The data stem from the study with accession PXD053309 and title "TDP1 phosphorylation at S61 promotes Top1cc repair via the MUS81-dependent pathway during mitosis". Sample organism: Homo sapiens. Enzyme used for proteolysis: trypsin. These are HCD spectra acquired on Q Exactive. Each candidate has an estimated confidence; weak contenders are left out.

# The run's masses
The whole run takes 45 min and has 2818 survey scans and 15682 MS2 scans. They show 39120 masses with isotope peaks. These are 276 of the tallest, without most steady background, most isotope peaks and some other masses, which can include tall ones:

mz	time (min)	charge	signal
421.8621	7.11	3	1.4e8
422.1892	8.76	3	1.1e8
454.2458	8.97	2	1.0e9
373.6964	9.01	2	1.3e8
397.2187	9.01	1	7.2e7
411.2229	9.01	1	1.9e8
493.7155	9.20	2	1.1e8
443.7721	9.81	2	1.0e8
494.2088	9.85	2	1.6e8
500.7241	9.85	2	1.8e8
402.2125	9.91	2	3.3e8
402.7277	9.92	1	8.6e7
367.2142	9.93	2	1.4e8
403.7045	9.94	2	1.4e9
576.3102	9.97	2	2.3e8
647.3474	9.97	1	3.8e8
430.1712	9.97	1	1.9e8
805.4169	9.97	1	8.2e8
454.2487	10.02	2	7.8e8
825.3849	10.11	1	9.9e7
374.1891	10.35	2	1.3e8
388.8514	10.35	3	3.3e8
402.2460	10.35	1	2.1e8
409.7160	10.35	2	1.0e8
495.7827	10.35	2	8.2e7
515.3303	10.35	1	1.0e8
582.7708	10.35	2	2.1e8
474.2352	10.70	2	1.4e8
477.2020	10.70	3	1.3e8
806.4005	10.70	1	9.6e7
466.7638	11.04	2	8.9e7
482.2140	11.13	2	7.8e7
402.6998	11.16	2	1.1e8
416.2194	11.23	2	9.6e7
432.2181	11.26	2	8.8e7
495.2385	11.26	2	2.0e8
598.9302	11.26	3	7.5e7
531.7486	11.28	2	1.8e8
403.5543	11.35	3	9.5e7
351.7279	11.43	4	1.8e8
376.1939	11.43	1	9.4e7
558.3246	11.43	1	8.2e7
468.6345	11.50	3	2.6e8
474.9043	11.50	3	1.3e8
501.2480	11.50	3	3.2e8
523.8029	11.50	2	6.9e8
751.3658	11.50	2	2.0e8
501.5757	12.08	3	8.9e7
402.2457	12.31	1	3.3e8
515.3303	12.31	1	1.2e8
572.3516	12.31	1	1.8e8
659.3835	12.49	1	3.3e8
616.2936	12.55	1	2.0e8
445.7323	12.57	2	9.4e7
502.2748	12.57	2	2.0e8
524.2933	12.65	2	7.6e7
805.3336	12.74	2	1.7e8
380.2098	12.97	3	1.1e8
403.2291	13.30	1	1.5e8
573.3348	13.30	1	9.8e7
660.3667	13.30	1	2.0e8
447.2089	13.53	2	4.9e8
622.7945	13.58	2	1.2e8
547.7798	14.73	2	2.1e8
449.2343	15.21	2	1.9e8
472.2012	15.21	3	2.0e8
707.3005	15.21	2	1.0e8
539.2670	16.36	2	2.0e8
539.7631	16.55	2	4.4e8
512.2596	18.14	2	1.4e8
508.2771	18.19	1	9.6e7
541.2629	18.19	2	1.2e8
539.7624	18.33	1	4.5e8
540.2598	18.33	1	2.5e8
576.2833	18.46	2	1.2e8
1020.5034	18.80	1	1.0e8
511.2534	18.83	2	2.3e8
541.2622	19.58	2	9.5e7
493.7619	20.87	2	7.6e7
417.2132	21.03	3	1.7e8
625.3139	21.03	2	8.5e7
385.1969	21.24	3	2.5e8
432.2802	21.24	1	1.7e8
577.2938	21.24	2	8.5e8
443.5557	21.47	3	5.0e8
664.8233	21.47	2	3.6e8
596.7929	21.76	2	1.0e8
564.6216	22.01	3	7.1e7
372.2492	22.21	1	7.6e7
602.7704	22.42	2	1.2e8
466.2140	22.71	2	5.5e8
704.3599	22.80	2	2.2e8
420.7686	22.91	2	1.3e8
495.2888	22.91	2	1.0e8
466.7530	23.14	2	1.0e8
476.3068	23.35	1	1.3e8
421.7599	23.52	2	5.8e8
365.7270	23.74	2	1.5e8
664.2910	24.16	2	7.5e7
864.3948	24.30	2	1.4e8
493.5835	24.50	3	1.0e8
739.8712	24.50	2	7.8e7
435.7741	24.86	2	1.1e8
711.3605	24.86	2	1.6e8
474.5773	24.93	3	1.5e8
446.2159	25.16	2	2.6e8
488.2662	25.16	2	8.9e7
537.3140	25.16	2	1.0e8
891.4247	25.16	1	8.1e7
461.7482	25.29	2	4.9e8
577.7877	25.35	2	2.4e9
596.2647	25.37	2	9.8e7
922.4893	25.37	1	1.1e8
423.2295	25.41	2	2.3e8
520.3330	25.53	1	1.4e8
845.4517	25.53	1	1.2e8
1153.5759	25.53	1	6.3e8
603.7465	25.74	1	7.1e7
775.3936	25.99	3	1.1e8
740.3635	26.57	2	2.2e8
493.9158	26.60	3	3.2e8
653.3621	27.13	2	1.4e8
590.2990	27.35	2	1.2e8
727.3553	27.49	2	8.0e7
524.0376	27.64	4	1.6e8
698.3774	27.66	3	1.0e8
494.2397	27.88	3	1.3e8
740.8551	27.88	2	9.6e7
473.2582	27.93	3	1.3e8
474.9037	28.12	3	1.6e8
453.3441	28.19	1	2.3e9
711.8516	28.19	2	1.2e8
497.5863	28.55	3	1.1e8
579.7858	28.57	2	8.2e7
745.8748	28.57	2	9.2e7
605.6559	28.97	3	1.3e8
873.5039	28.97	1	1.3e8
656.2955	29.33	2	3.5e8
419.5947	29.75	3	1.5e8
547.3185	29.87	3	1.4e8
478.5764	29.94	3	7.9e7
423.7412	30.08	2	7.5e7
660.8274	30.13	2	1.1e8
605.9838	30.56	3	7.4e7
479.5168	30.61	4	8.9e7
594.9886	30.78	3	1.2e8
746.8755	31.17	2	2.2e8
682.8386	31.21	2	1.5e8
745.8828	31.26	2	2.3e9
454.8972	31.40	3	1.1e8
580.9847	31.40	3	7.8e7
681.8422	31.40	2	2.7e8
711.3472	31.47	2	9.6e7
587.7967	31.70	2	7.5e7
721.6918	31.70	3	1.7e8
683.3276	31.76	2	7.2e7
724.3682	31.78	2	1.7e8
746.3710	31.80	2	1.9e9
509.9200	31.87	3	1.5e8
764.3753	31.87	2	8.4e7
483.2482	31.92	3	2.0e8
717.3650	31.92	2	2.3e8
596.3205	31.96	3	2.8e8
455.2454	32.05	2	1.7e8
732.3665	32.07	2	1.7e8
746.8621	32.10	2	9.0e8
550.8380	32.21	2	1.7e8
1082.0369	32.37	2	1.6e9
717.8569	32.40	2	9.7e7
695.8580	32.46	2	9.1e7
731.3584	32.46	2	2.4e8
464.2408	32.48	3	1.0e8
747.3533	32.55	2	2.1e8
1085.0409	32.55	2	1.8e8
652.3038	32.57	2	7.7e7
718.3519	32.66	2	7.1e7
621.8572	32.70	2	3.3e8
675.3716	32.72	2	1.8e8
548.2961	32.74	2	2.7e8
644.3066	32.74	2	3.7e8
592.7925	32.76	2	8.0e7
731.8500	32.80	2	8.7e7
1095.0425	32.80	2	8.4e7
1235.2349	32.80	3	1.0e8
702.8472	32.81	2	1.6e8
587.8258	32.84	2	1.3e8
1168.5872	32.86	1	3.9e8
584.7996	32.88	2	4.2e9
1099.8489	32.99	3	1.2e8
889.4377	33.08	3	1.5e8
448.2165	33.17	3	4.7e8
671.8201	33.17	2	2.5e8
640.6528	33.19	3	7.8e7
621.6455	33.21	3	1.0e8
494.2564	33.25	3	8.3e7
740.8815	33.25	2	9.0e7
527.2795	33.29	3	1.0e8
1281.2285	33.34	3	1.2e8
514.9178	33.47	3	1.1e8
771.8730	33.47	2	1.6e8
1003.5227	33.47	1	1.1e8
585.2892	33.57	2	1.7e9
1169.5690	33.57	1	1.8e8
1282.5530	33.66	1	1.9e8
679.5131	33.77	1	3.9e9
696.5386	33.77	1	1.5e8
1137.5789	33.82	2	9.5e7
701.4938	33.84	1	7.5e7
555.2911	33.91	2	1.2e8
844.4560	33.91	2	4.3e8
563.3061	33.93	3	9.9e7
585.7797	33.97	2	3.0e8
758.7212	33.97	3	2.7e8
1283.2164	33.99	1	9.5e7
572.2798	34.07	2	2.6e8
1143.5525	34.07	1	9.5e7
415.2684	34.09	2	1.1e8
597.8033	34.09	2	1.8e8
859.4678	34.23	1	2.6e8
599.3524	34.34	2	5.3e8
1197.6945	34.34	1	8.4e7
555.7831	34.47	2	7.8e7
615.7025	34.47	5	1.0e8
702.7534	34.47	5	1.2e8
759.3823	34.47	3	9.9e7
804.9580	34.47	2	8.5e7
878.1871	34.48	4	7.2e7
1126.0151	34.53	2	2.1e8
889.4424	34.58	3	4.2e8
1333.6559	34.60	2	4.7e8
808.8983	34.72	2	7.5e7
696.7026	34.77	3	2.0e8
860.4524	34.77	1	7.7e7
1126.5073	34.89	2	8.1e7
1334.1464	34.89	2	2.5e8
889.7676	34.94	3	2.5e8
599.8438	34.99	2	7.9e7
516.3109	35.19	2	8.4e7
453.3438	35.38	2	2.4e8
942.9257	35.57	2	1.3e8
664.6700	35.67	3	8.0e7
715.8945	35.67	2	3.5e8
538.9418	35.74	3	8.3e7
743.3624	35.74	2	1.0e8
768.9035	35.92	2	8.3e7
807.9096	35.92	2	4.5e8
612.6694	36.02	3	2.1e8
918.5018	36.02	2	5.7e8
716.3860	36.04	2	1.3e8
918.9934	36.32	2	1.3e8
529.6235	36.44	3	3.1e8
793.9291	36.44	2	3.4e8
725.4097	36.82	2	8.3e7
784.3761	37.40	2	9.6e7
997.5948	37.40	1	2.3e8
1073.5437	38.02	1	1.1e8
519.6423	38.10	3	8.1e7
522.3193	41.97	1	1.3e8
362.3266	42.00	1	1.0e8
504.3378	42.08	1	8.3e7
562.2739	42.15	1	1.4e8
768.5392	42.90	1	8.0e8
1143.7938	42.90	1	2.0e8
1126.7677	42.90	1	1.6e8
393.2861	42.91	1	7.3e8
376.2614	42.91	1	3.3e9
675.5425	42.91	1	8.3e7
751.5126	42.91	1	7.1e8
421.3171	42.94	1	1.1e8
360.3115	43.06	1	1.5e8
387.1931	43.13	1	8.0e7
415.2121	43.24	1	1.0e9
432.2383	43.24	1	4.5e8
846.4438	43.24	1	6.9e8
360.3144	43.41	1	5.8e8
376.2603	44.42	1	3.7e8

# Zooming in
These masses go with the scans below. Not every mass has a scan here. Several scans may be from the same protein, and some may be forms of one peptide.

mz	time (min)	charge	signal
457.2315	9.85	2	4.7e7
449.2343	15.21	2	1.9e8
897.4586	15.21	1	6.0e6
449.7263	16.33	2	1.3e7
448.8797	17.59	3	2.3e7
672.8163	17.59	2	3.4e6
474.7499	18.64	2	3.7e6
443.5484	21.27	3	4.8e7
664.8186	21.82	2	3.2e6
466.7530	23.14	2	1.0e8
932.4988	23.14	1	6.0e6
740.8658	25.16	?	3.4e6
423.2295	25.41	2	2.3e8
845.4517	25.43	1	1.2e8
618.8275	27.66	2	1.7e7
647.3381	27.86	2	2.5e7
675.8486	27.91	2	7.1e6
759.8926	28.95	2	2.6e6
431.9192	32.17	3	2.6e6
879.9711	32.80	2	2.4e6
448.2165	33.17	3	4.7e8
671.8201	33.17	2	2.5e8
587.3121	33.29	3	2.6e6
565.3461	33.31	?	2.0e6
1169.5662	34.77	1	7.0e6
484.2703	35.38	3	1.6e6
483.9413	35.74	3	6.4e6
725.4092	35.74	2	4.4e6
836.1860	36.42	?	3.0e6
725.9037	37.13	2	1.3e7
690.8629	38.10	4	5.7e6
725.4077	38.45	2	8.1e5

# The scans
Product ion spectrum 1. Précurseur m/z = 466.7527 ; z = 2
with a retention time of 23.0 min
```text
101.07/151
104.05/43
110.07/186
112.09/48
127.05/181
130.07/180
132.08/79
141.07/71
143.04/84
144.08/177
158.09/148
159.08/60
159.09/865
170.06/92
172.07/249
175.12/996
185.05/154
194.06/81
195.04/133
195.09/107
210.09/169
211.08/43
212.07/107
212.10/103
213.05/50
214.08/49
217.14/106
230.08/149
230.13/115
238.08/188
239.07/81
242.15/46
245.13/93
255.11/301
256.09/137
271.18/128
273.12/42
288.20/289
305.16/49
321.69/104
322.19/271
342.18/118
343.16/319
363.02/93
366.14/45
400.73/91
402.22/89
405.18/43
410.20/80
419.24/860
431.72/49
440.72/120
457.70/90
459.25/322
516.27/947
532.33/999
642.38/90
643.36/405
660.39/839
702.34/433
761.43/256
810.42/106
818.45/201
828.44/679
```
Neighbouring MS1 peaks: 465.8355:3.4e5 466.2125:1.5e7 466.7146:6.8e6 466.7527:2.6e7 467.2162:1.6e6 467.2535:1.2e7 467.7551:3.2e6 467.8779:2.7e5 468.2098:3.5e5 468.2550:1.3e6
Peak annotations:
y1 +R	175.12
y2 +I	288.20
y3 +M	419.24
y4 +L	532.33
y5 +Q	660.39
y6 +T	761.43
y7 +G	818.45
b2 +NG	172.07
b3 +T	273.12
y1-NH3	158.09
y2-NH3	271.18
y3-NH3	402.22
y5-NH3	643.36
y7-H2O++	400.73
b3-H2O	255.11
b3-NH3	256.09
a2	144.08
int(GT-H2O)	141.07
int(GT)	159.08
int(LM-CO)	217.14
int(QL)	242.15
int(LM)	245.13
imm(Q)	101.07
imm(M)	104.05
imm(R-NH3)	112.09
Peptide call: NGTQLMIR
Certainty: very high, 99%
From: Tyrosyl-DNA phosphodiesterase 1 (TDP1, Q9NUW8)

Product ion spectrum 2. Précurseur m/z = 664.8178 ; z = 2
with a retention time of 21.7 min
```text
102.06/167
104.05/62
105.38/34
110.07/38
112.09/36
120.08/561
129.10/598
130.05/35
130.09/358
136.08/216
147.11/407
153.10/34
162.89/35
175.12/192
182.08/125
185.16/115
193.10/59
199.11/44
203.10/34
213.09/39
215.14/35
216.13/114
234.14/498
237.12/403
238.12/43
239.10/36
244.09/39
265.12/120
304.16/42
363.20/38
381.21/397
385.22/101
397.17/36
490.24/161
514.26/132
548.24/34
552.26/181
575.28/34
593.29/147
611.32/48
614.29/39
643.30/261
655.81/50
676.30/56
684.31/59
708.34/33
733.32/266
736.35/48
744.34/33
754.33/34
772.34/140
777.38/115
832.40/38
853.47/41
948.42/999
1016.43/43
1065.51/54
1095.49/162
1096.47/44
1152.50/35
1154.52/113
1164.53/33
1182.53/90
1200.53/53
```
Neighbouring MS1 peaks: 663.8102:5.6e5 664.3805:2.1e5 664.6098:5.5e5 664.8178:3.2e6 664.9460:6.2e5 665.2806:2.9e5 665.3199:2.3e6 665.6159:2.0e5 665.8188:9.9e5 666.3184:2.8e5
Peak annotations:
y1 +K	147.11
y2 +S	234.14
y3 +F	381.21
y5 +PD	593.29
y7 +PS	777.38
y10++ +YMR	614.29
b2 +TY	265.12
b4 +MR	552.26
b6 +PS	736.35
b8 +PD	948.42
b9 +F	1095.49
b9++	548.24
b10 +S	1182.53
y1-H2O	129.10
y1-NH3	130.09
y2-H2O	216.13
y3-H2O	363.20
y5-H2O	575.28
a2	237.12
prec-H2O++	655.81
int(PD)	213.09
int(PSPD)	397.17
imm(M)	104.05
imm(R-NH3)	112.09
imm(F)	120.08
imm(Y)	136.08
Peptide call: TYMRPSPDFSK
Certainty: very high, 99%
From: Tyrosyl-DNA phosphodiesterase 1 (TDP1, Q9NUW8)

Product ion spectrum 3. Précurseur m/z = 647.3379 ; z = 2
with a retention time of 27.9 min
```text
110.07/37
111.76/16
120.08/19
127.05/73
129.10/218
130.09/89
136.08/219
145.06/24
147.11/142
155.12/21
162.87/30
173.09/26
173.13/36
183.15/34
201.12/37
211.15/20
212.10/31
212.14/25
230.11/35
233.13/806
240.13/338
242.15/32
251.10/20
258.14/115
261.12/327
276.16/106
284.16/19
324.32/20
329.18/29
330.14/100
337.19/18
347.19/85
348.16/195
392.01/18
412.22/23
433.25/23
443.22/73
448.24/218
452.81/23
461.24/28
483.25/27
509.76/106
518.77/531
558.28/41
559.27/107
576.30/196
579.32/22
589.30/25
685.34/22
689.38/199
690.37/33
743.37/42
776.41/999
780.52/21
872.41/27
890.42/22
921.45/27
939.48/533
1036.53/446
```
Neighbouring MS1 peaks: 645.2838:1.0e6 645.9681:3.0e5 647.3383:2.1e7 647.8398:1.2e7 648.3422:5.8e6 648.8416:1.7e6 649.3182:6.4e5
Peak annotations:
y1 +K	147.11
y2 +E	276.16
y3 +A	347.19
y4 +T	448.24
y5 +Q	576.30
y6 +I	689.38
y7 +S	776.41
y8 +Y	939.48
y9 +P	1036.53
y9++	518.77
b2 +GS	145.06
b3 +L	258.14
y1-H2O	129.10
y1-NH3	130.09
y3-H2O	329.18
y5-H2O	558.28
y5-NH3	559.27
y8-H2O++	461.24
y9-H2O++	509.76
b2-H2O	127.05
b3-H2O	240.13
b4-H2O	337.19
int(TA)	173.09
int(SL-CO)	173.13
int(LP-CO)	183.15
int(SL)	201.12
int(LP)	211.15
int(QT-H2O)	212.10
int(QT)	230.11
int(PY-CO)	233.13
int(IQ)	242.15
int(YS)	251.10
int(PY)	261.12
int(PYS-H2O)	330.14
int(PYS)	348.16
int(PYSIQ)	589.30
imm(Y)	136.08
Peptide call: GSLPYSIQTAEK
Certainty: very high, 99%
From: Tyrosyl-DNA phosphodiesterase 1 (TDP1, Q9NUW8)

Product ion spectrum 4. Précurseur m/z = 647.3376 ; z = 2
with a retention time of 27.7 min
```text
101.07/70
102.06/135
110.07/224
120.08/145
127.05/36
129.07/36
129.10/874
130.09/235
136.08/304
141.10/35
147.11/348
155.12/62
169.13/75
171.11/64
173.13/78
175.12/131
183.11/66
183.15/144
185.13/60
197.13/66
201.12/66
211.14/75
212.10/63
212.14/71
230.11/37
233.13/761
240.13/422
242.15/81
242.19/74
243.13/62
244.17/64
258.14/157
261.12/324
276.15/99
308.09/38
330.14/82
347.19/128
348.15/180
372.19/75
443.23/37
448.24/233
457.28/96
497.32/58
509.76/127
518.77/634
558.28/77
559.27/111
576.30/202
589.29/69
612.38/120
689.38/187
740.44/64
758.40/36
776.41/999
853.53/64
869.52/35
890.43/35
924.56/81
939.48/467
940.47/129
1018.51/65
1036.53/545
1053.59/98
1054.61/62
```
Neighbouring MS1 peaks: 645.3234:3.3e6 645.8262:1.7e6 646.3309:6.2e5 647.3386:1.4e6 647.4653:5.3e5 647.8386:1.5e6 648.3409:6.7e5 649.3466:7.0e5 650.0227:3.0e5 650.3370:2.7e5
The same precursor as scan 3 and at about the same time. Recurring here: scan 3's y3, y4, y5, y6, y7, y8, y9 and y9++.
Peak annotations:
y1 +K	147.11
y2 +E	276.15
y3 +A	347.19
y4 +T	448.24
y5 +Q	576.30
y6 +I	689.38
y7 +S	776.41
y8 +Y	939.48
y9 +P	1036.53
y9++	518.77
b3 +GSL	258.14
b10	1018.51
y1-H2O	129.10
y1-NH3	130.09
y5-H2O	558.28
y5-NH3	559.27
y7-H2O	758.40
y9-H2O++	509.76
b2-H2O	127.05
b3-H2O	240.13
int(SL-CO)	173.13
int(SL-H2O)	183.11
int(LP-CO)	183.15
int(SL)	201.12
int(LP)	211.14
int(QT-H2O)	212.10
int(QT)	230.11
int(PY-CO)	233.13
int(IQ)	242.15
int(PY)	261.12
int(PYS-H2O)	330.14
int(PYS)	348.15
int(PYSIQ)	589.29
imm(Q)	101.07
imm(E)	102.06
imm(Y)	136.08
Peptide call: GSLPYSIQTAEK
Certainty: very high, 99%
From: Tyrosyl-DNA phosphodiesterase 1 (TDP1, Q9NUW8)

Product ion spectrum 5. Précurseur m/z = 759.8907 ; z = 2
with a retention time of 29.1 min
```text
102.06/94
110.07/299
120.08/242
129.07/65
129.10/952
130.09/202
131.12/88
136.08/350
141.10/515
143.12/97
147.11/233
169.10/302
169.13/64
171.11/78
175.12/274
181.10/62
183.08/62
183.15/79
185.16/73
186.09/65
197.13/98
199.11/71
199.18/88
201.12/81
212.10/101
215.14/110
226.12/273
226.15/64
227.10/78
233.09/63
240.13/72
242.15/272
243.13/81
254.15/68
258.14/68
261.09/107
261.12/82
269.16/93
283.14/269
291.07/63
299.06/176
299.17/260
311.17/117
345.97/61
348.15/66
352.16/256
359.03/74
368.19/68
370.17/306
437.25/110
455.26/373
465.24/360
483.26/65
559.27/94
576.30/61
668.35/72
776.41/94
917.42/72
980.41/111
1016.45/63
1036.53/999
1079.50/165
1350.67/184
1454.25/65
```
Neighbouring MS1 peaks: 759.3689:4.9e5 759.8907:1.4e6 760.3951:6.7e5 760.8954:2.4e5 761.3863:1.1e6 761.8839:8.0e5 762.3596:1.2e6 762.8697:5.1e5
Compared with scan 3, this peptide measures about 225.11 Da heavier. The peaks in common include scan 3's y1, y5, y7 and y9. Shifted by that mass: that scan's b2 to 370.17 (b5 here), b3 to 483.26 (b6 here).
Peak annotations:
y1 +K	147.11
y5	576.30
y7 +SI	776.41
y9 +PY	1036.53
b2 +PA	169.10
b3 +G	226.12
b4 +G	283.14
b5 +S	370.17
b6 +L	483.26
y1-H2O	129.10
y1-NH3	130.09
y2-H2O	258.14
y5-NH3	559.27
b5-H2O	352.16
b6-H2O	465.24
a2	141.10
a6	455.26
int(AG)	129.07
int(AGG)	186.09
int(SL)	201.12
int(IQ)	242.15
int(PY)	261.12
int(PYS)	348.15
imm(E)	102.06
imm(Y)	136.08
Peptide call: PAGGSLPYSIQTAEK
Certainty: very high, 99%
From: Tyrosyl-DNA phosphodiesterase 1 (TDP1, Q9NUW8)

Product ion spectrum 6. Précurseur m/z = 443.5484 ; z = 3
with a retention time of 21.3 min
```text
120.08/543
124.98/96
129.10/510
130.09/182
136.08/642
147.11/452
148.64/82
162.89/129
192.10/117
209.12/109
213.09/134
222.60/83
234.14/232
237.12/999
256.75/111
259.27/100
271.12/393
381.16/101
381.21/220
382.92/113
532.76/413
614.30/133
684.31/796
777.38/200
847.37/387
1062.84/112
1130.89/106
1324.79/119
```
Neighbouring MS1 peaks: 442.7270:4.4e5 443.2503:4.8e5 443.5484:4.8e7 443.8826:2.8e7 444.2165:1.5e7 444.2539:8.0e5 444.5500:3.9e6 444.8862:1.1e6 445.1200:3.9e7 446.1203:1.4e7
Same neutral mass as scan 2, in a different charge state and at about the same time. Recurring here: that scan's y1, y2, y3, y7 and y10++.
Peak annotations:
y1 +K	147.11
y2 +S	234.14
y3 +F	381.21
y7	777.38
y9++ +MR	532.76
y10++ +Y	614.30
y1-H2O	129.10
y1-NH3	130.09
a2	237.12
int(PD)	213.09
imm(F)	120.08
imm(Y)	136.08
Peptide call: TYMRPSPDFSK
Certainty: very high, 99%
From: Tyrosyl-DNA phosphodiesterase 1 (TDP1, Q9NUW8)

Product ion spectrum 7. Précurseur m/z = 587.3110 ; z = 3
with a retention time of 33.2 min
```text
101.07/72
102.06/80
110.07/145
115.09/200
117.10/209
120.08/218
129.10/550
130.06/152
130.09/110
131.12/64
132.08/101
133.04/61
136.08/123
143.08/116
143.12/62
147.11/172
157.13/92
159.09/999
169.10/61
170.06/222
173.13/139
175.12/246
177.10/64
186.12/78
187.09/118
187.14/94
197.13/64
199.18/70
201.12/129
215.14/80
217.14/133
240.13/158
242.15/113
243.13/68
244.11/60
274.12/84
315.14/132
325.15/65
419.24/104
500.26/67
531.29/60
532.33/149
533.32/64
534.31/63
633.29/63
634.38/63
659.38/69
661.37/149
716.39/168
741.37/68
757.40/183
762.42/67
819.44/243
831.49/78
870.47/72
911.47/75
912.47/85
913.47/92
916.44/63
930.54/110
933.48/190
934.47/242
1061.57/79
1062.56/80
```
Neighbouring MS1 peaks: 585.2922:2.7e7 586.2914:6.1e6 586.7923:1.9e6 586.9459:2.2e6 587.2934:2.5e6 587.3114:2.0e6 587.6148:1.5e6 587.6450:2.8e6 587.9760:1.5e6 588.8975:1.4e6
Relative to scan 1, the neutral mass is about 827.42 Da heavier. Shared peaks include that scan's y1, y3 and y4.
Peak annotations:
y1 +R	175.12
y3 +MI	419.24
y4 +L	532.33
y5 +Q[+0.9840]	661.37
y6 +T	762.42
y7 +G	819.44
y8 +N	933.48
y9 +K	1061.57
y9++	531.29
y13++	716.39
b2 +AA	143.08
y8-NH3	916.44
a2	115.09
int(GAL)	242.15
int(AWG)	315.14
imm(E)	102.06
imm(W)	159.09
Peptide call: AAWGALEKNGTQ[+0.9840]LMIR
Certainty: very high, 98%
From: Tyrosyl-DNA phosphodiesterase 1 (TDP1, Q9NUW8)

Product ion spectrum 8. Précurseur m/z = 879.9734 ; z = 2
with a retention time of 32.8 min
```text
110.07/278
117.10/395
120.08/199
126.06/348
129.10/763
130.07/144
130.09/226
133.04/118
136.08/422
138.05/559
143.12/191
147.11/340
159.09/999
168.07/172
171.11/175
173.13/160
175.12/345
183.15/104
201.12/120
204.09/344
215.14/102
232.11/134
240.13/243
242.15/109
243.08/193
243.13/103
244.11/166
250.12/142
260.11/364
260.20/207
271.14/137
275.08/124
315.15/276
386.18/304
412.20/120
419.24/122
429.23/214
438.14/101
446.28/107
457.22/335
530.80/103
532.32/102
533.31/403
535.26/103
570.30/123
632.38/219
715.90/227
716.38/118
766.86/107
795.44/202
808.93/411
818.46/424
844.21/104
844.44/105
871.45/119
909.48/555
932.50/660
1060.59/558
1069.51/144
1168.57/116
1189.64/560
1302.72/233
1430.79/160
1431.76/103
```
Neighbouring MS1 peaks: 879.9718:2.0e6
Relative to scan 7, the neutral mass is about 0.98 Da lighter. Recurring here: that scan's y1 and y4. Moved by the same mass, divided by the ion's charge: that scan's y7 to 818.46, y8 to 932.50, y9 to 1060.59, y9++ to 530.80, y13++ to 715.90.
Peak annotations:
y1 +R	175.12
y4 +LMI	532.32
y7 +GTQ	818.46
y8 +N	932.50
y9 +K	1060.59
y9++	530.80
y10 +E	1189.64
y11 +L	1302.72
y13 +GA	1430.79
y13++	715.90
y14++ +W	808.93
b4	386.18
b5 +A	457.22
b6 +L	570.30
a5	429.23
prec-NH3++	871.45
int(GAL)	242.15
int(AWG)	315.15
imm(W)	159.09
Peptide call: AAWGALEKNGTQLMIR
Certainty: very high, 99%
From: Tyrosyl-DNA phosphodiesterase 1 (TDP1, Q9NUW8)

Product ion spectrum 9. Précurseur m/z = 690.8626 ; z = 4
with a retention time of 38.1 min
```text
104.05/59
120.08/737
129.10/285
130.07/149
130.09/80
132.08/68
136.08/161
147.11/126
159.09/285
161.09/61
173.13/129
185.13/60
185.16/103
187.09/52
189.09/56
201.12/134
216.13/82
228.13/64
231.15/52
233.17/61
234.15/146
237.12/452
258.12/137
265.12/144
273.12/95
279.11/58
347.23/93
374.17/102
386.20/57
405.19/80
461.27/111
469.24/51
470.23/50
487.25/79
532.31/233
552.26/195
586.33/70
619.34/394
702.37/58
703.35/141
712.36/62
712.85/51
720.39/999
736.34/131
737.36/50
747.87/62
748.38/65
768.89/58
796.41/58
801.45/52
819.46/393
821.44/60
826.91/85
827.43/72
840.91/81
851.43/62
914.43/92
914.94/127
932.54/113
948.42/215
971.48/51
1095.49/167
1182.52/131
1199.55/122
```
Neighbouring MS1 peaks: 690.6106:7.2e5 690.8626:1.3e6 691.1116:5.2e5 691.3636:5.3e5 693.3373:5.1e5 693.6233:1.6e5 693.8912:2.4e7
Peak annotations:
y1 +K	147.11
y2 +S	234.15
y3 +L	347.23
y4 +N	461.27
y5 +A	532.31
y6 +S	619.34
y7 +T	720.39
y8 +V	819.46
y9 +L	932.54
b2 +TY	265.12
b4 +MR	552.26
b6 +PS	736.34
b8 +PD	948.42
b9 +F	1095.49
b10 +S	1182.52
b12++ +KI	712.36
b13++ +A	747.87
b14++ +W	840.91
y1-H2O	129.10
y1-NH3	130.09
y2-H2O	216.13
y7-H2O	702.37
y8-H2O	801.45
a2	237.12
int(TS-CO)	161.09
int(VT-CO)	173.13
int(IA)	185.13
int(TS)	189.09
int(VT)	201.12
int(NL)	228.13
int(AW)	258.12
int(SAN)	273.12
int(TSAN)	374.17
int(SANL)	386.20
int(AWF)	405.19
imm(M)	104.05
imm(F)	120.08
imm(Y)	136.08
imm(W)	159.09
b13++ M+1	748.38
Peptide call: TYMRPSPDFSKIAWFLVTSANLSK as its M+1 isotope
Certainty: very high, 99%
From: Tyrosyl-DNA phosphodiesterase 1 (TDP1, Q9NUW8)

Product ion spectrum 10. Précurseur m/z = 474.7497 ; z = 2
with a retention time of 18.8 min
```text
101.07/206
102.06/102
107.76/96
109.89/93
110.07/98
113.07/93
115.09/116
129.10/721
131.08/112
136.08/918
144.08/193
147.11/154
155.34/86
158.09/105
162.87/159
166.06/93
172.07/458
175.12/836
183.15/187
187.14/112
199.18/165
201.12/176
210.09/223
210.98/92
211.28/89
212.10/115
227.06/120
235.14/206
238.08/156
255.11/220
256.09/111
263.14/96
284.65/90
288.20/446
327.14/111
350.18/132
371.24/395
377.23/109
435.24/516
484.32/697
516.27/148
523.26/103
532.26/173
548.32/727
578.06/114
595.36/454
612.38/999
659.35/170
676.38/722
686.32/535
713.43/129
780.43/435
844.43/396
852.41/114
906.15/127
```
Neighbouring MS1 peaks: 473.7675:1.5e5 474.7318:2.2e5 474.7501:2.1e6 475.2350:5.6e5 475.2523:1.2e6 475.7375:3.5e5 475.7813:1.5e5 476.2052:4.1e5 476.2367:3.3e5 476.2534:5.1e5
Relative to scan 1, this peptide measures about 15.99 Da heavier. Recurring here: scan 1's b2, y1 and y2. Moved by the same mass: scan 1's y3 to 435.24, y4 to 548.32, y5 to 676.38.
Peak annotations:
y1 +R	175.12
y2 +I	288.20
y3 +M[+15.9949]	435.24
y4 +L	548.32
y5 +Q	676.38
b2 +NG	172.07
y1-NH3	158.09
y3-CH4SO	371.24
y4-CH4SO	484.32
y5-CH4SO	612.38
y5-NH3	659.35
y6-CH4SO	713.43
b3-H2O	255.11
b3-NH3	256.09
a2	144.08
imm(Q)	101.07
Peptide call: NGTQLM[+15.9949]IR
Certainty: very high, 99%
From: Tyrosyl-DNA phosphodiesterase 1 (TDP1, Q9NUW8)

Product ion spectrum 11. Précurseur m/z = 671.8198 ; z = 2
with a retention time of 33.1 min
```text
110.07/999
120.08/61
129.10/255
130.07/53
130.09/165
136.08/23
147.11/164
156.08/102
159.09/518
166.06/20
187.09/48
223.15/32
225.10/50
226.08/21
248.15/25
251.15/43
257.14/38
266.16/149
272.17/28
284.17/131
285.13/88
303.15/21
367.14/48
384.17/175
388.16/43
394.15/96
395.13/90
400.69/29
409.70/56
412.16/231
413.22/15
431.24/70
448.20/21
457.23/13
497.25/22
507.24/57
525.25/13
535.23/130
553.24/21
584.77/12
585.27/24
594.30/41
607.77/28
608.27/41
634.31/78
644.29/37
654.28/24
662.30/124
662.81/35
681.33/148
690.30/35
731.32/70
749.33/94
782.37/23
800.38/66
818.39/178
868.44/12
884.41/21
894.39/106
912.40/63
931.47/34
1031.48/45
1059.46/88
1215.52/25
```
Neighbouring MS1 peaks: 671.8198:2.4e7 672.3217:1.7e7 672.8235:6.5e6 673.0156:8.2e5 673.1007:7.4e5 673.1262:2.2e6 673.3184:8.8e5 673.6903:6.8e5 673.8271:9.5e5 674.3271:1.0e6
Peak annotations:
y1 +K	147.11
y2 +H	284.17
y3 +F	431.24
y4 +Y	594.30
y5 +S	681.33
y6 +H	818.39
y6++	409.70
y7 +L	931.47
b2 +[-17.0265]-QN	226.08
b3 +W	412.16
b4 +L	525.25
b5 +H	662.30
b6 +S	749.33
b7 +Y	912.40
b8 +F	1059.46
y1-H2O	129.10
y1-NH3	130.09
y2-H2O	266.16
y6-H2O	800.38
y6-H2O++	400.69
y7-H2O++	457.23
b3-H2O	394.15
b3-NH3	395.13
b4-H2O	507.24
b5-H2O	644.29
b6-H2O	731.32
b7-H2O	894.39
a3	384.17
a4	497.25
a5	634.31
prec-H2O++	662.81
int(LH-CO)	223.15
int(HS)	225.10
int(LH)	251.15
int(FH-CO)	257.14
int(FH)	285.13
int(HSY)	388.16
int(YFH)	448.20
int(HSYF)	535.23
imm(H)	110.07
imm(F)	120.08
imm(Y)	136.08
imm(W)	159.09
Peptide call: [-17.0265]-QNWLHSYFHK
Certainty: very high, 99%
From: Tyrosyl-DNA phosphodiesterase 1 (TDP1, Q9NUW8)

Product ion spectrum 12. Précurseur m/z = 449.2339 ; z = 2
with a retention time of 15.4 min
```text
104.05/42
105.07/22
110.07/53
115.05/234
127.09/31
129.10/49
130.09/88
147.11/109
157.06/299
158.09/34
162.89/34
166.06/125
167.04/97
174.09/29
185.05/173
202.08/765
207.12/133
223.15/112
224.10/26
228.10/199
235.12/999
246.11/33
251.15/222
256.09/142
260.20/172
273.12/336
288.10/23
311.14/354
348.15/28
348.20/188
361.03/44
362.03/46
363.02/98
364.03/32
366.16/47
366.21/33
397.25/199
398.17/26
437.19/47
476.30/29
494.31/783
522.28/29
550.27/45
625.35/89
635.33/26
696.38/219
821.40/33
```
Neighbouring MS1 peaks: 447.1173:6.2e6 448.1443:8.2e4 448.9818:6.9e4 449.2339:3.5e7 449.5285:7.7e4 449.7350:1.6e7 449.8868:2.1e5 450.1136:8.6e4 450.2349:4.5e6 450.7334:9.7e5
Peak annotations:
y1 +K	147.11
y2 +I	260.20
y3 +H	397.25
y4 +P	494.31
y5 +M	625.35
y6 +A	696.38
b2 +SN	202.08
b3 +A	273.12
y1-H2O	129.10
y1-NH3	130.09
y4-H2O	476.30
b2-NH3	185.05
b3-NH3	256.09
a2	174.09
int(PH-CO)	207.12
int(HI-CO)	223.15
int(PH)	235.12
int(HI)	251.15
int(PHI)	348.20
int(MPH)	366.16
imm(M)	104.05
imm(H)	110.07
Peptide call: SNAMPHIK
Certainty: very high, 99%
From: Tyrosyl-DNA phosphodiesterase 1 (TDP1, Q9NUW8)

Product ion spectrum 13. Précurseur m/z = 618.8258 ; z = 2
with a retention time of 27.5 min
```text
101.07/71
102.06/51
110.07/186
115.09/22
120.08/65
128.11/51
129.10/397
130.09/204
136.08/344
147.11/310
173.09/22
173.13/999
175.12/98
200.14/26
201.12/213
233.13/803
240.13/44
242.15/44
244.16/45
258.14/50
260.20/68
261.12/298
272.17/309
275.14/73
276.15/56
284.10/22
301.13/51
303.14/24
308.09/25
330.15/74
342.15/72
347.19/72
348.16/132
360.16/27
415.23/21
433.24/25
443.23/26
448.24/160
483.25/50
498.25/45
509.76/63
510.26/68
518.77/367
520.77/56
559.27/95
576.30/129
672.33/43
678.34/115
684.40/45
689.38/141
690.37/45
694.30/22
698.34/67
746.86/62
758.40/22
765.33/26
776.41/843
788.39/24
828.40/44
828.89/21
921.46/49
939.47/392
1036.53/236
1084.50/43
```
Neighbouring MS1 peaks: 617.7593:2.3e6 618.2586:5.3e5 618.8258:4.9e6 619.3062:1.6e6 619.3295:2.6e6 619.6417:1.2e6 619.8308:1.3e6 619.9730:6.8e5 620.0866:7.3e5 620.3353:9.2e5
Relative to scan 4, the neutral mass is about 57.02 Da lighter. Recurring here: scan 4's y3, y4, y5, y6, y7, y8, y9 and y9++. Moved by the same mass: scan 4's b3 to 201.12 (b2 here).
Peak annotations:
y1 +K	147.11
y2 +E	276.15
y3 +A	347.19
y4 +T	448.24
y5 +Q	576.30
y6 +I	689.38
y7 +S	776.41
y8 +Y	939.47
y9 +P	1036.53
y9++	518.77
b2 +SL	201.12
y1-H2O	129.10
y1-NH3	130.09
y2-H2O	258.14
y5-NH3	559.27
y7-H2O	758.40
y8-H2O	921.46
y9-H2O++	509.76
b4-H2O	443.23
a2	173.13
int(TA)	173.09
int(PY-CO)	233.13
int(IQ)	242.15
int(PY)	261.12
int(PYS-H2O)	330.15
int(PYS)	348.16
imm(Q)	101.07
imm(E)	102.06
imm(Y)	136.08
y9-H2O++ M+1	510.26
Peptide call: SLPYSIQTAEK
Certainty: very high, 99%
From: Tyrosyl-DNA phosphodiesterase 1 (TDP1, Q9NUW8)

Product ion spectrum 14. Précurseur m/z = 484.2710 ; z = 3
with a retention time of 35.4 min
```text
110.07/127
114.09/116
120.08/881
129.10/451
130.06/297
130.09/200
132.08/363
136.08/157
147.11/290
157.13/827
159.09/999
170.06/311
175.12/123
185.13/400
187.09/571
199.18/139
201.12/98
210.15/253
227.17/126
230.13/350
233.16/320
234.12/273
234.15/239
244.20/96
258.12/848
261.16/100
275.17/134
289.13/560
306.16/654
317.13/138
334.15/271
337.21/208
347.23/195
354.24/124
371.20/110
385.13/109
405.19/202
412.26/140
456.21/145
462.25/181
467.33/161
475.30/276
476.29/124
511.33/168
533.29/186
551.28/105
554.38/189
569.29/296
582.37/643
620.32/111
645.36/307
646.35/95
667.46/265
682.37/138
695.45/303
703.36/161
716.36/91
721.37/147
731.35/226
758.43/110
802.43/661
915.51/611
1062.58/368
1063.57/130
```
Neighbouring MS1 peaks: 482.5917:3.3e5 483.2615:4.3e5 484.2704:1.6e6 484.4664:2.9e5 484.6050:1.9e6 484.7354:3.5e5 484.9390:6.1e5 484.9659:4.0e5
Peak annotations:
y1 +K	147.11
y2 +S	234.15
y3 +L	347.23
y4 +N[+0.9840]	462.25
y5 +A	533.29
y6 +S	620.32
y7 +T	721.37
b2 +IA	185.13
y1-H2O	129.10
y1-NH3	130.09
y7-H2O	703.36
y8-H2O	802.43
y9-H2O	915.51
y10-H2O	1062.58
y10-NH3	1063.57
a2	157.13
int(AWF)	405.19
imm(F)	120.08
imm(W)	159.09
Peptide call: IAWFLVTSAN[+0.9840]LSK
Certainty: very high, 99%
From: Tyrosyl-DNA phosphodiesterase 1 (TDP1, Q9NUW8)

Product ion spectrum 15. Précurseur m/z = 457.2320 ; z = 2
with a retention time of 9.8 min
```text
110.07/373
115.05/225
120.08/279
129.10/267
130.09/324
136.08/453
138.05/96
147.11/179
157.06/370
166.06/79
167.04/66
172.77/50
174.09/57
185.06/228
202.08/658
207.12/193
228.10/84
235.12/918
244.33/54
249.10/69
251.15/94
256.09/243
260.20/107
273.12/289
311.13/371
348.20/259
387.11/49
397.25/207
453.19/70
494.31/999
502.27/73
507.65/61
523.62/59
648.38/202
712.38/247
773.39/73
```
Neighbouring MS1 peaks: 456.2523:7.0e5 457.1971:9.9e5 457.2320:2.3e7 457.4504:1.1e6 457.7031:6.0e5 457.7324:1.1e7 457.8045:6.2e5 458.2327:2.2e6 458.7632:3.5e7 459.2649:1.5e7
Relative to scan 12, the neutral mass is about 16.00 Da heavier. Recurring here: that scan's b2, b3, y1, y2, y3 and y4. Shifted by that mass: that scan's y6 to 712.38.
Peak annotations:
y1 +K	147.11
y2 +I	260.20
y3 +H	397.25
y4 +P	494.31
y6 +AM[+15.9949]	712.38
b2 +SN	202.08
b3 +A	273.12
y1-H2O	129.10
y1-NH3	130.09
b2-NH3	185.06
b3-NH3	256.09
a2	174.09
int(PH-CO)	207.12
int(PH)	235.12
int(HI)	251.15
int(PHI)	348.20
int(AM[+15.9949]PH)	453.19
imm(H)	110.07
Peptide call: SNAM[+15.9949]PHIK
Certainty: very high, 99%
From: Tyrosyl-DNA phosphodiesterase 1 (TDP1, Q9NUW8)

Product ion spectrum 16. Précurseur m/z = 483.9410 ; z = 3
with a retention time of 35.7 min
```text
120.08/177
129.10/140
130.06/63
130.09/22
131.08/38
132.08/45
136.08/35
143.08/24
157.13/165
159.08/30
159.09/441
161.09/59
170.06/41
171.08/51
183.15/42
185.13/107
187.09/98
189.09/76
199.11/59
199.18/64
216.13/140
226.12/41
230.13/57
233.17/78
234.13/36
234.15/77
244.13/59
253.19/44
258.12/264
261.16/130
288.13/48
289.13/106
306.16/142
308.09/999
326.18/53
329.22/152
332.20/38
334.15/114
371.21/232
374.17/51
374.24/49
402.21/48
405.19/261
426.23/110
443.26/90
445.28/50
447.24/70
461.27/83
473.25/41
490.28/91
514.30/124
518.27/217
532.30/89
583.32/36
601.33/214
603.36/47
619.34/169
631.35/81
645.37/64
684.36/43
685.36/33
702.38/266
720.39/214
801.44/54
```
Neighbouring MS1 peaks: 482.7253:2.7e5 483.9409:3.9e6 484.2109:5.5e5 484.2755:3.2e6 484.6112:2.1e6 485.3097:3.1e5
Compared with scan 14, the neutral mass is about 0.99 Da lighter. Recurring here: that scan's b2 and y2. Moved by the same mass: that scan's y4 to 461.27, y5 to 532.30, y6 to 619.34, y7 to 720.39.
Peak annotations:
y2 +SK	234.15
y4 +NL	461.27
y5 +A	532.30
y6 +S	619.34
y7 +T	720.39
b2 +IA	185.13
b3 +W	371.21
b4 +F	518.27
b5 +L	631.35
y1-H2O	129.10
y1-NH3	130.09
y2-H2O	216.13
y3-H2O	329.22
y4-H2O	443.26
y5-H2O	514.30
y6-H2O	601.33
y7-H2O	702.38
y8-H2O	801.44
a2	157.13
a4	490.28
a5	603.36
int(SA-CO)	131.08
int(SA)	159.08
int(TS-CO)	161.09
int(TS-H2O)	171.08
int(TS)	189.09
int(AW-CO)	230.13
int(FL-CO)	233.17
int(AW)	258.12
int(FL)	261.16
int(WF-CO)	306.16
int(WF)	334.15
int(TSAN)	374.17
int(AWF)	405.19
int(WFL)	447.24
imm(F)	120.08
imm(W)	159.09
Peptide call: IAWFLVTSANLSK
Certainty: very high, 99%
From: Tyrosyl-DNA phosphodiesterase 1 (TDP1, Q9NUW8)

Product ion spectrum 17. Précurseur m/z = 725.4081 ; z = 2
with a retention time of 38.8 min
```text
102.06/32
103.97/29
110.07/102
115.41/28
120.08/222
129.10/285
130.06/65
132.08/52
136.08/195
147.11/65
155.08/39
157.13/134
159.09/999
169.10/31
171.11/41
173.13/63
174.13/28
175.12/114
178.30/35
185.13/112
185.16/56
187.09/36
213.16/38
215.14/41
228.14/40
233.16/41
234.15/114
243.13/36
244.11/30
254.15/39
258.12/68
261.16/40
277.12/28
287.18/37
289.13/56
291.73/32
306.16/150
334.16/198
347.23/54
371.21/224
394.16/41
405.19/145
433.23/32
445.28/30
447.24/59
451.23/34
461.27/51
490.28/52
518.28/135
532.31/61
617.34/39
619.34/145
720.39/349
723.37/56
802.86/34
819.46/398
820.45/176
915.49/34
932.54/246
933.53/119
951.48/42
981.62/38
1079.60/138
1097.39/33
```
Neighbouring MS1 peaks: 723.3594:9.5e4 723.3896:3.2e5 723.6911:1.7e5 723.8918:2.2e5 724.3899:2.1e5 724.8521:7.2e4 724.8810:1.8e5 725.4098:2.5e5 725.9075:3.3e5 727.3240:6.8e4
The same neutral mass as scan 16, in a different charge state, but 3 min later. The peaks in common include that scan's b2, b3, b4, y2, y4, y5, y6 and y7.
Peak annotations:
y1 +K	147.11
y2 +S	234.15
y3 +L	347.23
y4 +N	461.27
y5 +A	532.31
y6 +S	619.34
y7 +T	720.39
y8 +V	819.46
y9 +L	932.54
y10 +F	1079.60
b2 +IA	185.13
b3 +W	371.21
b4 +F	518.28
y1-H2O	129.10
a2	157.13
a4	490.28
int(LV-CO)	185.16
int(LV)	213.16
int(NL)	228.14
int(FL-CO)	233.16
int(AW)	258.12
int(FL)	261.16
int(WF-CO)	306.16
int(WF)	334.16
int(AWF)	405.19
int(WFL)	447.24
imm(F)	120.08
imm(W)	159.09
Peptide call: IAWFLVTSANLSK
Certainty: very high, 99%
From: Tyrosyl-DNA phosphodiesterase 1 (TDP1, Q9NUW8)

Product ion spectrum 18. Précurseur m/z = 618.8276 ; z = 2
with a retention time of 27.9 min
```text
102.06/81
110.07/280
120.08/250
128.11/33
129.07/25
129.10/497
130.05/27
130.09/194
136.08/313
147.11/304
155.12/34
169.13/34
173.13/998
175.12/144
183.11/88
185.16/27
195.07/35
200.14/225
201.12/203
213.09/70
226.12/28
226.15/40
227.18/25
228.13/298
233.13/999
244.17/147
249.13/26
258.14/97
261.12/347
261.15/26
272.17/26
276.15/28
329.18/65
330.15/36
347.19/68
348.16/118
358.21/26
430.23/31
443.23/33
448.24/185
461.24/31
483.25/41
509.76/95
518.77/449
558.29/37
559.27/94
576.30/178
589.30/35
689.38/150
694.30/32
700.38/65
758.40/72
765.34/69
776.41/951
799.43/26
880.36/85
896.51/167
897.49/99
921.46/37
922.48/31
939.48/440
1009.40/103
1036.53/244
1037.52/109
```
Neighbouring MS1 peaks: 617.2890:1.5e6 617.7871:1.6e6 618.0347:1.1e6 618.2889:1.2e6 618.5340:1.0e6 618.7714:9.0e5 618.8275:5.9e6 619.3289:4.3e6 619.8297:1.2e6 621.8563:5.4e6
The same precursor as scan 13 and at about the same time. Shared peaks include that scan's y3, y4, y5, y6, y7, y8, y9 and y9++.
Peak annotations:
y1 +K	147.11
y2 +E	276.15
y3 +A	347.19
y4 +T	448.24
y5 +Q	576.30
y6 +I	689.38
y7 +S	776.41
y8 +Y	939.48
y9 +P	1036.53
y9++	518.77
b2 +SL	201.12
b4 +PY	461.24
y1-H2O	129.10
y1-NH3	130.09
y2-H2O	258.14
y3-H2O	329.18
y4-H2O	430.23
y5-H2O	558.29
y5-NH3	559.27
y7-H2O	758.40
y8-H2O	921.46
y9-H2O++	509.76
b2-H2O	183.11
b4-H2O	443.23
a2	173.13
int(PY-CO)	233.13
int(PY)	261.12
int(PYSIQ)	589.30
imm(E)	102.06
imm(Y)	136.08
Peptide call: SLPYSIQTAEK
Certainty: very high, 99%
From: Tyrosyl-DNA phosphodiesterase 1 (TDP1, Q9NUW8)

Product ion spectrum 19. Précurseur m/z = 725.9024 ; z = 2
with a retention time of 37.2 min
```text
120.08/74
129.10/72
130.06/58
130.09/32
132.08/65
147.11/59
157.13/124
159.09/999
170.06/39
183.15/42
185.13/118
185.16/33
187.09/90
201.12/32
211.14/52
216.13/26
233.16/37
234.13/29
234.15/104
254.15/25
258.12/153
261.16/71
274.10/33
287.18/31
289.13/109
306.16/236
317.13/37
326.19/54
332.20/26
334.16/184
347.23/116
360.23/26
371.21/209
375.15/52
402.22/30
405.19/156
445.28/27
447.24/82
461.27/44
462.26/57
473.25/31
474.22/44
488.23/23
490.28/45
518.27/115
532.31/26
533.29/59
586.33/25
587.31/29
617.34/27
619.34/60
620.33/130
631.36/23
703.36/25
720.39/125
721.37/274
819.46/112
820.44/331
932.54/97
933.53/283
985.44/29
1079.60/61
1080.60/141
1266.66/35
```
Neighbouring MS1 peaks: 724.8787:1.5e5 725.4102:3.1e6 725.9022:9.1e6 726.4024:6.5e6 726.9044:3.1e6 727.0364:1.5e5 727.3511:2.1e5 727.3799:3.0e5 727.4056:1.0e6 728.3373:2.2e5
Same neutral mass as scan 14, in a different charge state, but 2 min later. The peaks in common include scan 14's b2, y1, y2, y3, y4, y5, y6 and y7.
Peak annotations:
y1 +K	147.11
y2 +S	234.15
y3 +L	347.23
y4 +N[+0.9840]	462.26
y5 +A	533.29
y6 +S	620.33
y7 +T	721.37
y8 +V	820.44
y9 +L	933.53
y10 +F	1080.60
y11 +W	1266.66
b2 +IA	185.13
b3 +W	371.21
b4 +F	518.27
b5 +L	631.36
y1-H2O	129.10
y1-NH3	130.09
y2-H2O	216.13
y7-H2O	703.36
y8-NH3++	402.22
a2	157.13
a4	490.28
int(VT)	201.12
int(FL-CO)	233.16
int(AW)	258.12
int(FL)	261.16
int(SAN[+0.9840])	274.10
int(WF-CO)	306.16
int(WF)	334.16
int(FLV)	360.23
int(TSAN[+0.9840])	375.15
int(AWF)	405.19
int(WFL)	447.24
int(FLVT)	461.27
imm(F)	120.08
imm(W)	159.09
Peptide call: IAWFLVTSAN[+0.9840]LSK
Certainty: high, 95%
From: Tyrosyl-DNA phosphodiesterase 1 (TDP1, Q9NUW8)

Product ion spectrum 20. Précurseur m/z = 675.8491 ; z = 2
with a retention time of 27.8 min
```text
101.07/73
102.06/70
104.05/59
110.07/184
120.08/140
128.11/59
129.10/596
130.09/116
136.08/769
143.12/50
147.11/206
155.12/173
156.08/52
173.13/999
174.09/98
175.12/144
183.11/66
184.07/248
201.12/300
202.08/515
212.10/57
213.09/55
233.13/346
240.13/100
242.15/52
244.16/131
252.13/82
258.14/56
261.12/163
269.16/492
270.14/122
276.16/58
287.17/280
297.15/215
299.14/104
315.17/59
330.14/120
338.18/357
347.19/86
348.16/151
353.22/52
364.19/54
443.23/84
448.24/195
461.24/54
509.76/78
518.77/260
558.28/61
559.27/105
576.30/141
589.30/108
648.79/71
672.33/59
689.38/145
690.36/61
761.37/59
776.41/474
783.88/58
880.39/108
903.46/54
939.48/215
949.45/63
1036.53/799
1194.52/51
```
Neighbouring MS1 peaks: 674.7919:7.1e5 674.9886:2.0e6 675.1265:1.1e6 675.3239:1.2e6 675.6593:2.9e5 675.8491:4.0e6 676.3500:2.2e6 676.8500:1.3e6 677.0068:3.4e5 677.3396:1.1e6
Relative to scan 3, this peptide measures about 57.02 Da heavier. The peaks in common include scan 3's y3, y4, y5, y6, y7, y8, y9 and y9++. Moved by the same mass: that scan's b2 to 202.08 (b3 here), b3 to 315.17 (b4 here).
Peak annotations:
y1 +K	147.11
y2 +E	276.16
y3 +A	347.19
y4 +T	448.24
y5 +Q	576.30
y6 +I	689.38
y7 +S	776.41
y8 +Y	939.48
y9 +P	1036.53
y9++	518.77
b3 +GGS	202.08
b4 +L	315.17
b9	903.46
y1-H2O	129.10
y1-NH3	130.09
y2-H2O	258.14
y5-H2O	558.28
y5-NH3	559.27
y8-H2O++	461.24
y9-H2O++	509.76
b3-H2O	184.07
b4-H2O	297.15
a3	174.09
a4	287.17
int(SL-CO)	173.13
int(SL-H2O)	183.11
int(SL)	201.12
int(PY-CO)	233.13
int(IQ)	242.15
int(PY)	261.12
int(PYS-H2O)	330.14
int(PYS)	348.16
int(YSI)	364.19
int(PYSIQ)	589.30
imm(Q)	101.07
imm(E)	102.06
imm(Y)	136.08
Peptide call: GGSLPYSIQTAEK
Certainty: very high, 99%
From: Tyrosyl-DNA phosphodiesterase 1 (TDP1, Q9NUW8)

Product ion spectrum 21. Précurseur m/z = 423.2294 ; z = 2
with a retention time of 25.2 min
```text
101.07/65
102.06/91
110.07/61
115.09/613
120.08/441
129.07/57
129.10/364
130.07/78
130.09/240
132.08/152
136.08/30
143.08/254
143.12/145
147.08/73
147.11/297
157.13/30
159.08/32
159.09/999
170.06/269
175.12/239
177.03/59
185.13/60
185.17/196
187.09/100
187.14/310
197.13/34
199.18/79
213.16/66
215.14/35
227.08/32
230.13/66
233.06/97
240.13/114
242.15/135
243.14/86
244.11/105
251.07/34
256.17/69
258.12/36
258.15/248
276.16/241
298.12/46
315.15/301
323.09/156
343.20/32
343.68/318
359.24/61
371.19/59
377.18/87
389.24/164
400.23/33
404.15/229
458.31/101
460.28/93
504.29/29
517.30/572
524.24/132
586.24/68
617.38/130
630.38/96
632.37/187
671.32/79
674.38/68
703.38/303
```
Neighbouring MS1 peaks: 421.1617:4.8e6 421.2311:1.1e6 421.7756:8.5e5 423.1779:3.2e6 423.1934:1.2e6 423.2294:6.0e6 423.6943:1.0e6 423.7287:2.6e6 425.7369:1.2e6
Compared with scan 8, this peptide measures about 913.49 Da lighter. Moved by the same mass: scan 8's y10 to 276.16 (y2 here), y11 to 389.24 (y3 here), y13 to 517.30 (y5 here).
Peak annotations:
y1 +K	147.11
y2 +E	276.16
y3 +L	389.24
y4 +A	460.28
y5 +G	517.30
y6 +W	703.38
b2 +AA	143.08
y1-H2O	129.10
y1-NH3	130.09
y2-H2O	258.15
y6-NH3++	343.68
a2	115.09
int(GA-CO)	101.07
int(GA)	129.07
int(AL-CO)	157.13
int(AL)	185.13
int(LE-CO)	215.14
int(AW-CO)	230.13
int(GAL)	242.15
int(LE)	243.14
int(WG)	244.11
int(AW)	258.12
int(AWG)	315.15
int(GALE)	371.19
imm(E)	102.06
imm(W)	159.09
Peptide call: AAWGALEK
Certainty: very high, 99%
From: Tyrosyl-DNA phosphodiesterase 1 (TDP1, Q9NUW8)

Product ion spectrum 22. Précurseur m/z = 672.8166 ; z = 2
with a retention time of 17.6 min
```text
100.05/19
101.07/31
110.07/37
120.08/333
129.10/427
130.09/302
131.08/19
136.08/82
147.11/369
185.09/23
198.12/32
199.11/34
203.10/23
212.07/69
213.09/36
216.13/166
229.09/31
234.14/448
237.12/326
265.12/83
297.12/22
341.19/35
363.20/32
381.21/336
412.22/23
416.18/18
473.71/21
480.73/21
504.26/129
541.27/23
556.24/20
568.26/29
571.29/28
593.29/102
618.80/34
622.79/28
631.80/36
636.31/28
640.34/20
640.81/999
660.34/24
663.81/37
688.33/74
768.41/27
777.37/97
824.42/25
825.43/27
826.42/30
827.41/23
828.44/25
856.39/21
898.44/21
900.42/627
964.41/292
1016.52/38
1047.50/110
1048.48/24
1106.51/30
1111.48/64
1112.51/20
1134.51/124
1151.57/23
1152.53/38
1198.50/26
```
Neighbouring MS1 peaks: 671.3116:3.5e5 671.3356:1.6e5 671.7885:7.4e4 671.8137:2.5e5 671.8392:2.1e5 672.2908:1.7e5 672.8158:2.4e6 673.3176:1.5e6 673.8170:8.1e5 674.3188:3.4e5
Compared with scan 6, the neutral mass is about 16.00 Da heavier. Recurring here: scan 6's y1, y2, y3 and y7.
Peak annotations:
y1 +K	147.11
y2 +S	234.14
y3 +F	381.21
y5 +PD	593.29
y7 +PS	777.37
b2 +TY	265.12
b4 +M[+15.9949]R	568.26
b8	964.41
b9 +F	1111.48
b9++	556.24
y1-H2O	129.10
y1-NH3	130.09
y2-H2O	216.13
y3-H2O	363.20
b4-CH4SO	504.26
b6-CH4SO	688.33
b8-CH4SO	900.42
b8-H2O++	473.71
a2	237.12
prec-CH4SO++	640.81
prec-H2O++	663.81
int(PS)	185.09
int(PD)	213.09
int(RPS)	341.19
imm(F)	120.08
imm(Y)	136.08
Peptide call: TYM[+15.9949]RPSPDFSK
Certainty: very high, 99%
From: Tyrosyl-DNA phosphodiesterase 1 (TDP1, Q9NUW8)

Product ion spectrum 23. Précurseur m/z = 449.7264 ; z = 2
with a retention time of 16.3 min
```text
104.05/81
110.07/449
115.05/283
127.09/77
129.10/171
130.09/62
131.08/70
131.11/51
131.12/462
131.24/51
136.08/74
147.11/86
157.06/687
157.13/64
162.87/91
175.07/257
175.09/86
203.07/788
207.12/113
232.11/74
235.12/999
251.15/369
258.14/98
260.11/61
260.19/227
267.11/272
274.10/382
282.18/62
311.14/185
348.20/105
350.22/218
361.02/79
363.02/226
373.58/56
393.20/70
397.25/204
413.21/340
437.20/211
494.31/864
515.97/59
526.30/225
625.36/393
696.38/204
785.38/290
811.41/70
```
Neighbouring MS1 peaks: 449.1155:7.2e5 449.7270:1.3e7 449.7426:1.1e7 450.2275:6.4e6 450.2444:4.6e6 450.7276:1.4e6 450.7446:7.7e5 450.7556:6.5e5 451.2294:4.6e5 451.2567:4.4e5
Against scan 12, the neutral mass is about 0.99 Da heavier. Recurring here: that scan's y1, y2, y3, y4, y5 and y6. Shifted by that mass: that scan's b2 to 203.07, b3 to 274.10.
Peak annotations:
y1 +K	147.11
y2 +I	260.19
y3 +H	397.25
y4 +P	494.31
y5 +M	625.36
y6 +A	696.38
y7 +N[+0.9840]	811.41
b2 +SN[+0.9840]	203.07
b3 +A	274.10
y1-H2O	129.10
y1-NH3	130.09
a2	175.07
int(PHI)	348.20
int(AMPH)	437.20
imm(M)	104.05
imm(H)	110.07
Peptide call: SN[+0.9840]AMPHIK
Certainty: very high, 99%
From: Tyrosyl-DNA phosphodiesterase 1 (TDP1, Q9NUW8)

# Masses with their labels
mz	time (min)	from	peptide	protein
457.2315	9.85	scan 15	SNAM[+15.9949]PHIK	TDP1
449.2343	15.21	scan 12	SNAMPHIK	TDP1
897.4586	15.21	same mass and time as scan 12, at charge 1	SNAMPHIK	TDP1
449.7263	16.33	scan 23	SN[+0.9840]AMPHIK	TDP1
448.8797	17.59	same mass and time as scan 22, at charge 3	TYM[+15.9949]RPSPDFSK	TDP1
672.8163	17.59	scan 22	TYM[+15.9949]RPSPDFSK	TDP1
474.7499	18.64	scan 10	NGTQLM[+15.9949]IR	TDP1
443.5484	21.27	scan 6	TYMRPSPDFSK	TDP1
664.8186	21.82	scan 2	TYMRPSPDFSK	TDP1
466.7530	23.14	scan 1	NGTQLMIR	TDP1
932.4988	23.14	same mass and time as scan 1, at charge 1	NGTQLMIR	TDP1
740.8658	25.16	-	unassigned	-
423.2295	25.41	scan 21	AAWGALEK	TDP1
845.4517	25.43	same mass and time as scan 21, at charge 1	AAWGALEK	TDP1
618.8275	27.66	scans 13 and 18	SLPYSIQTAEK	TDP1
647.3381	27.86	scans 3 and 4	GSLPYSIQTAEK	TDP1
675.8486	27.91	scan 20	GGSLPYSIQTAEK	TDP1
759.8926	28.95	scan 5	PAGGSLPYSIQTAEK	TDP1
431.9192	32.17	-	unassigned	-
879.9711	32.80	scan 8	AAWGALEKNGTQLMIR	TDP1
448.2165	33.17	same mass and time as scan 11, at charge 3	[-17.0265]-QNWLHSYFHK	TDP1
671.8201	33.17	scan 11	[-17.0265]-QNWLHSYFHK	TDP1
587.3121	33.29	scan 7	AAWGALEKNGTQ[+0.9840]LMIR	TDP1
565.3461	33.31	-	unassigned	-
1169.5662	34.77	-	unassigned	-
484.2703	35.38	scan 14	IAWFLVTSAN[+0.9840]LSK	TDP1
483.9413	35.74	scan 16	IAWFLVTSANLSK	TDP1
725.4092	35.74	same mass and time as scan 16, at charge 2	IAWFLVTSANLSK	TDP1
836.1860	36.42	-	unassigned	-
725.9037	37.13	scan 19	IAWFLVTSAN[+0.9840]LSK	TDP1
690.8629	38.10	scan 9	TYMRPSPDFSKIAWFLVTSANLSK as its M+1 isotope	TDP1
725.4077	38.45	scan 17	IAWFLVTSANLSK	TDP1

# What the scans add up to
- Scans 1, 2, 3, 4, 5, 6, 7, 8, 9, 10, 11, 12, 13, 14, 15, 16, 17, 18, 19, 20, 21, 22 and 23: 12 peptides of Tyrosyl-DNA phosphodiesterase 1 (TDP1, Q9NUW8). These scans cover residues 455-479 and 488-535 of its 608 residues.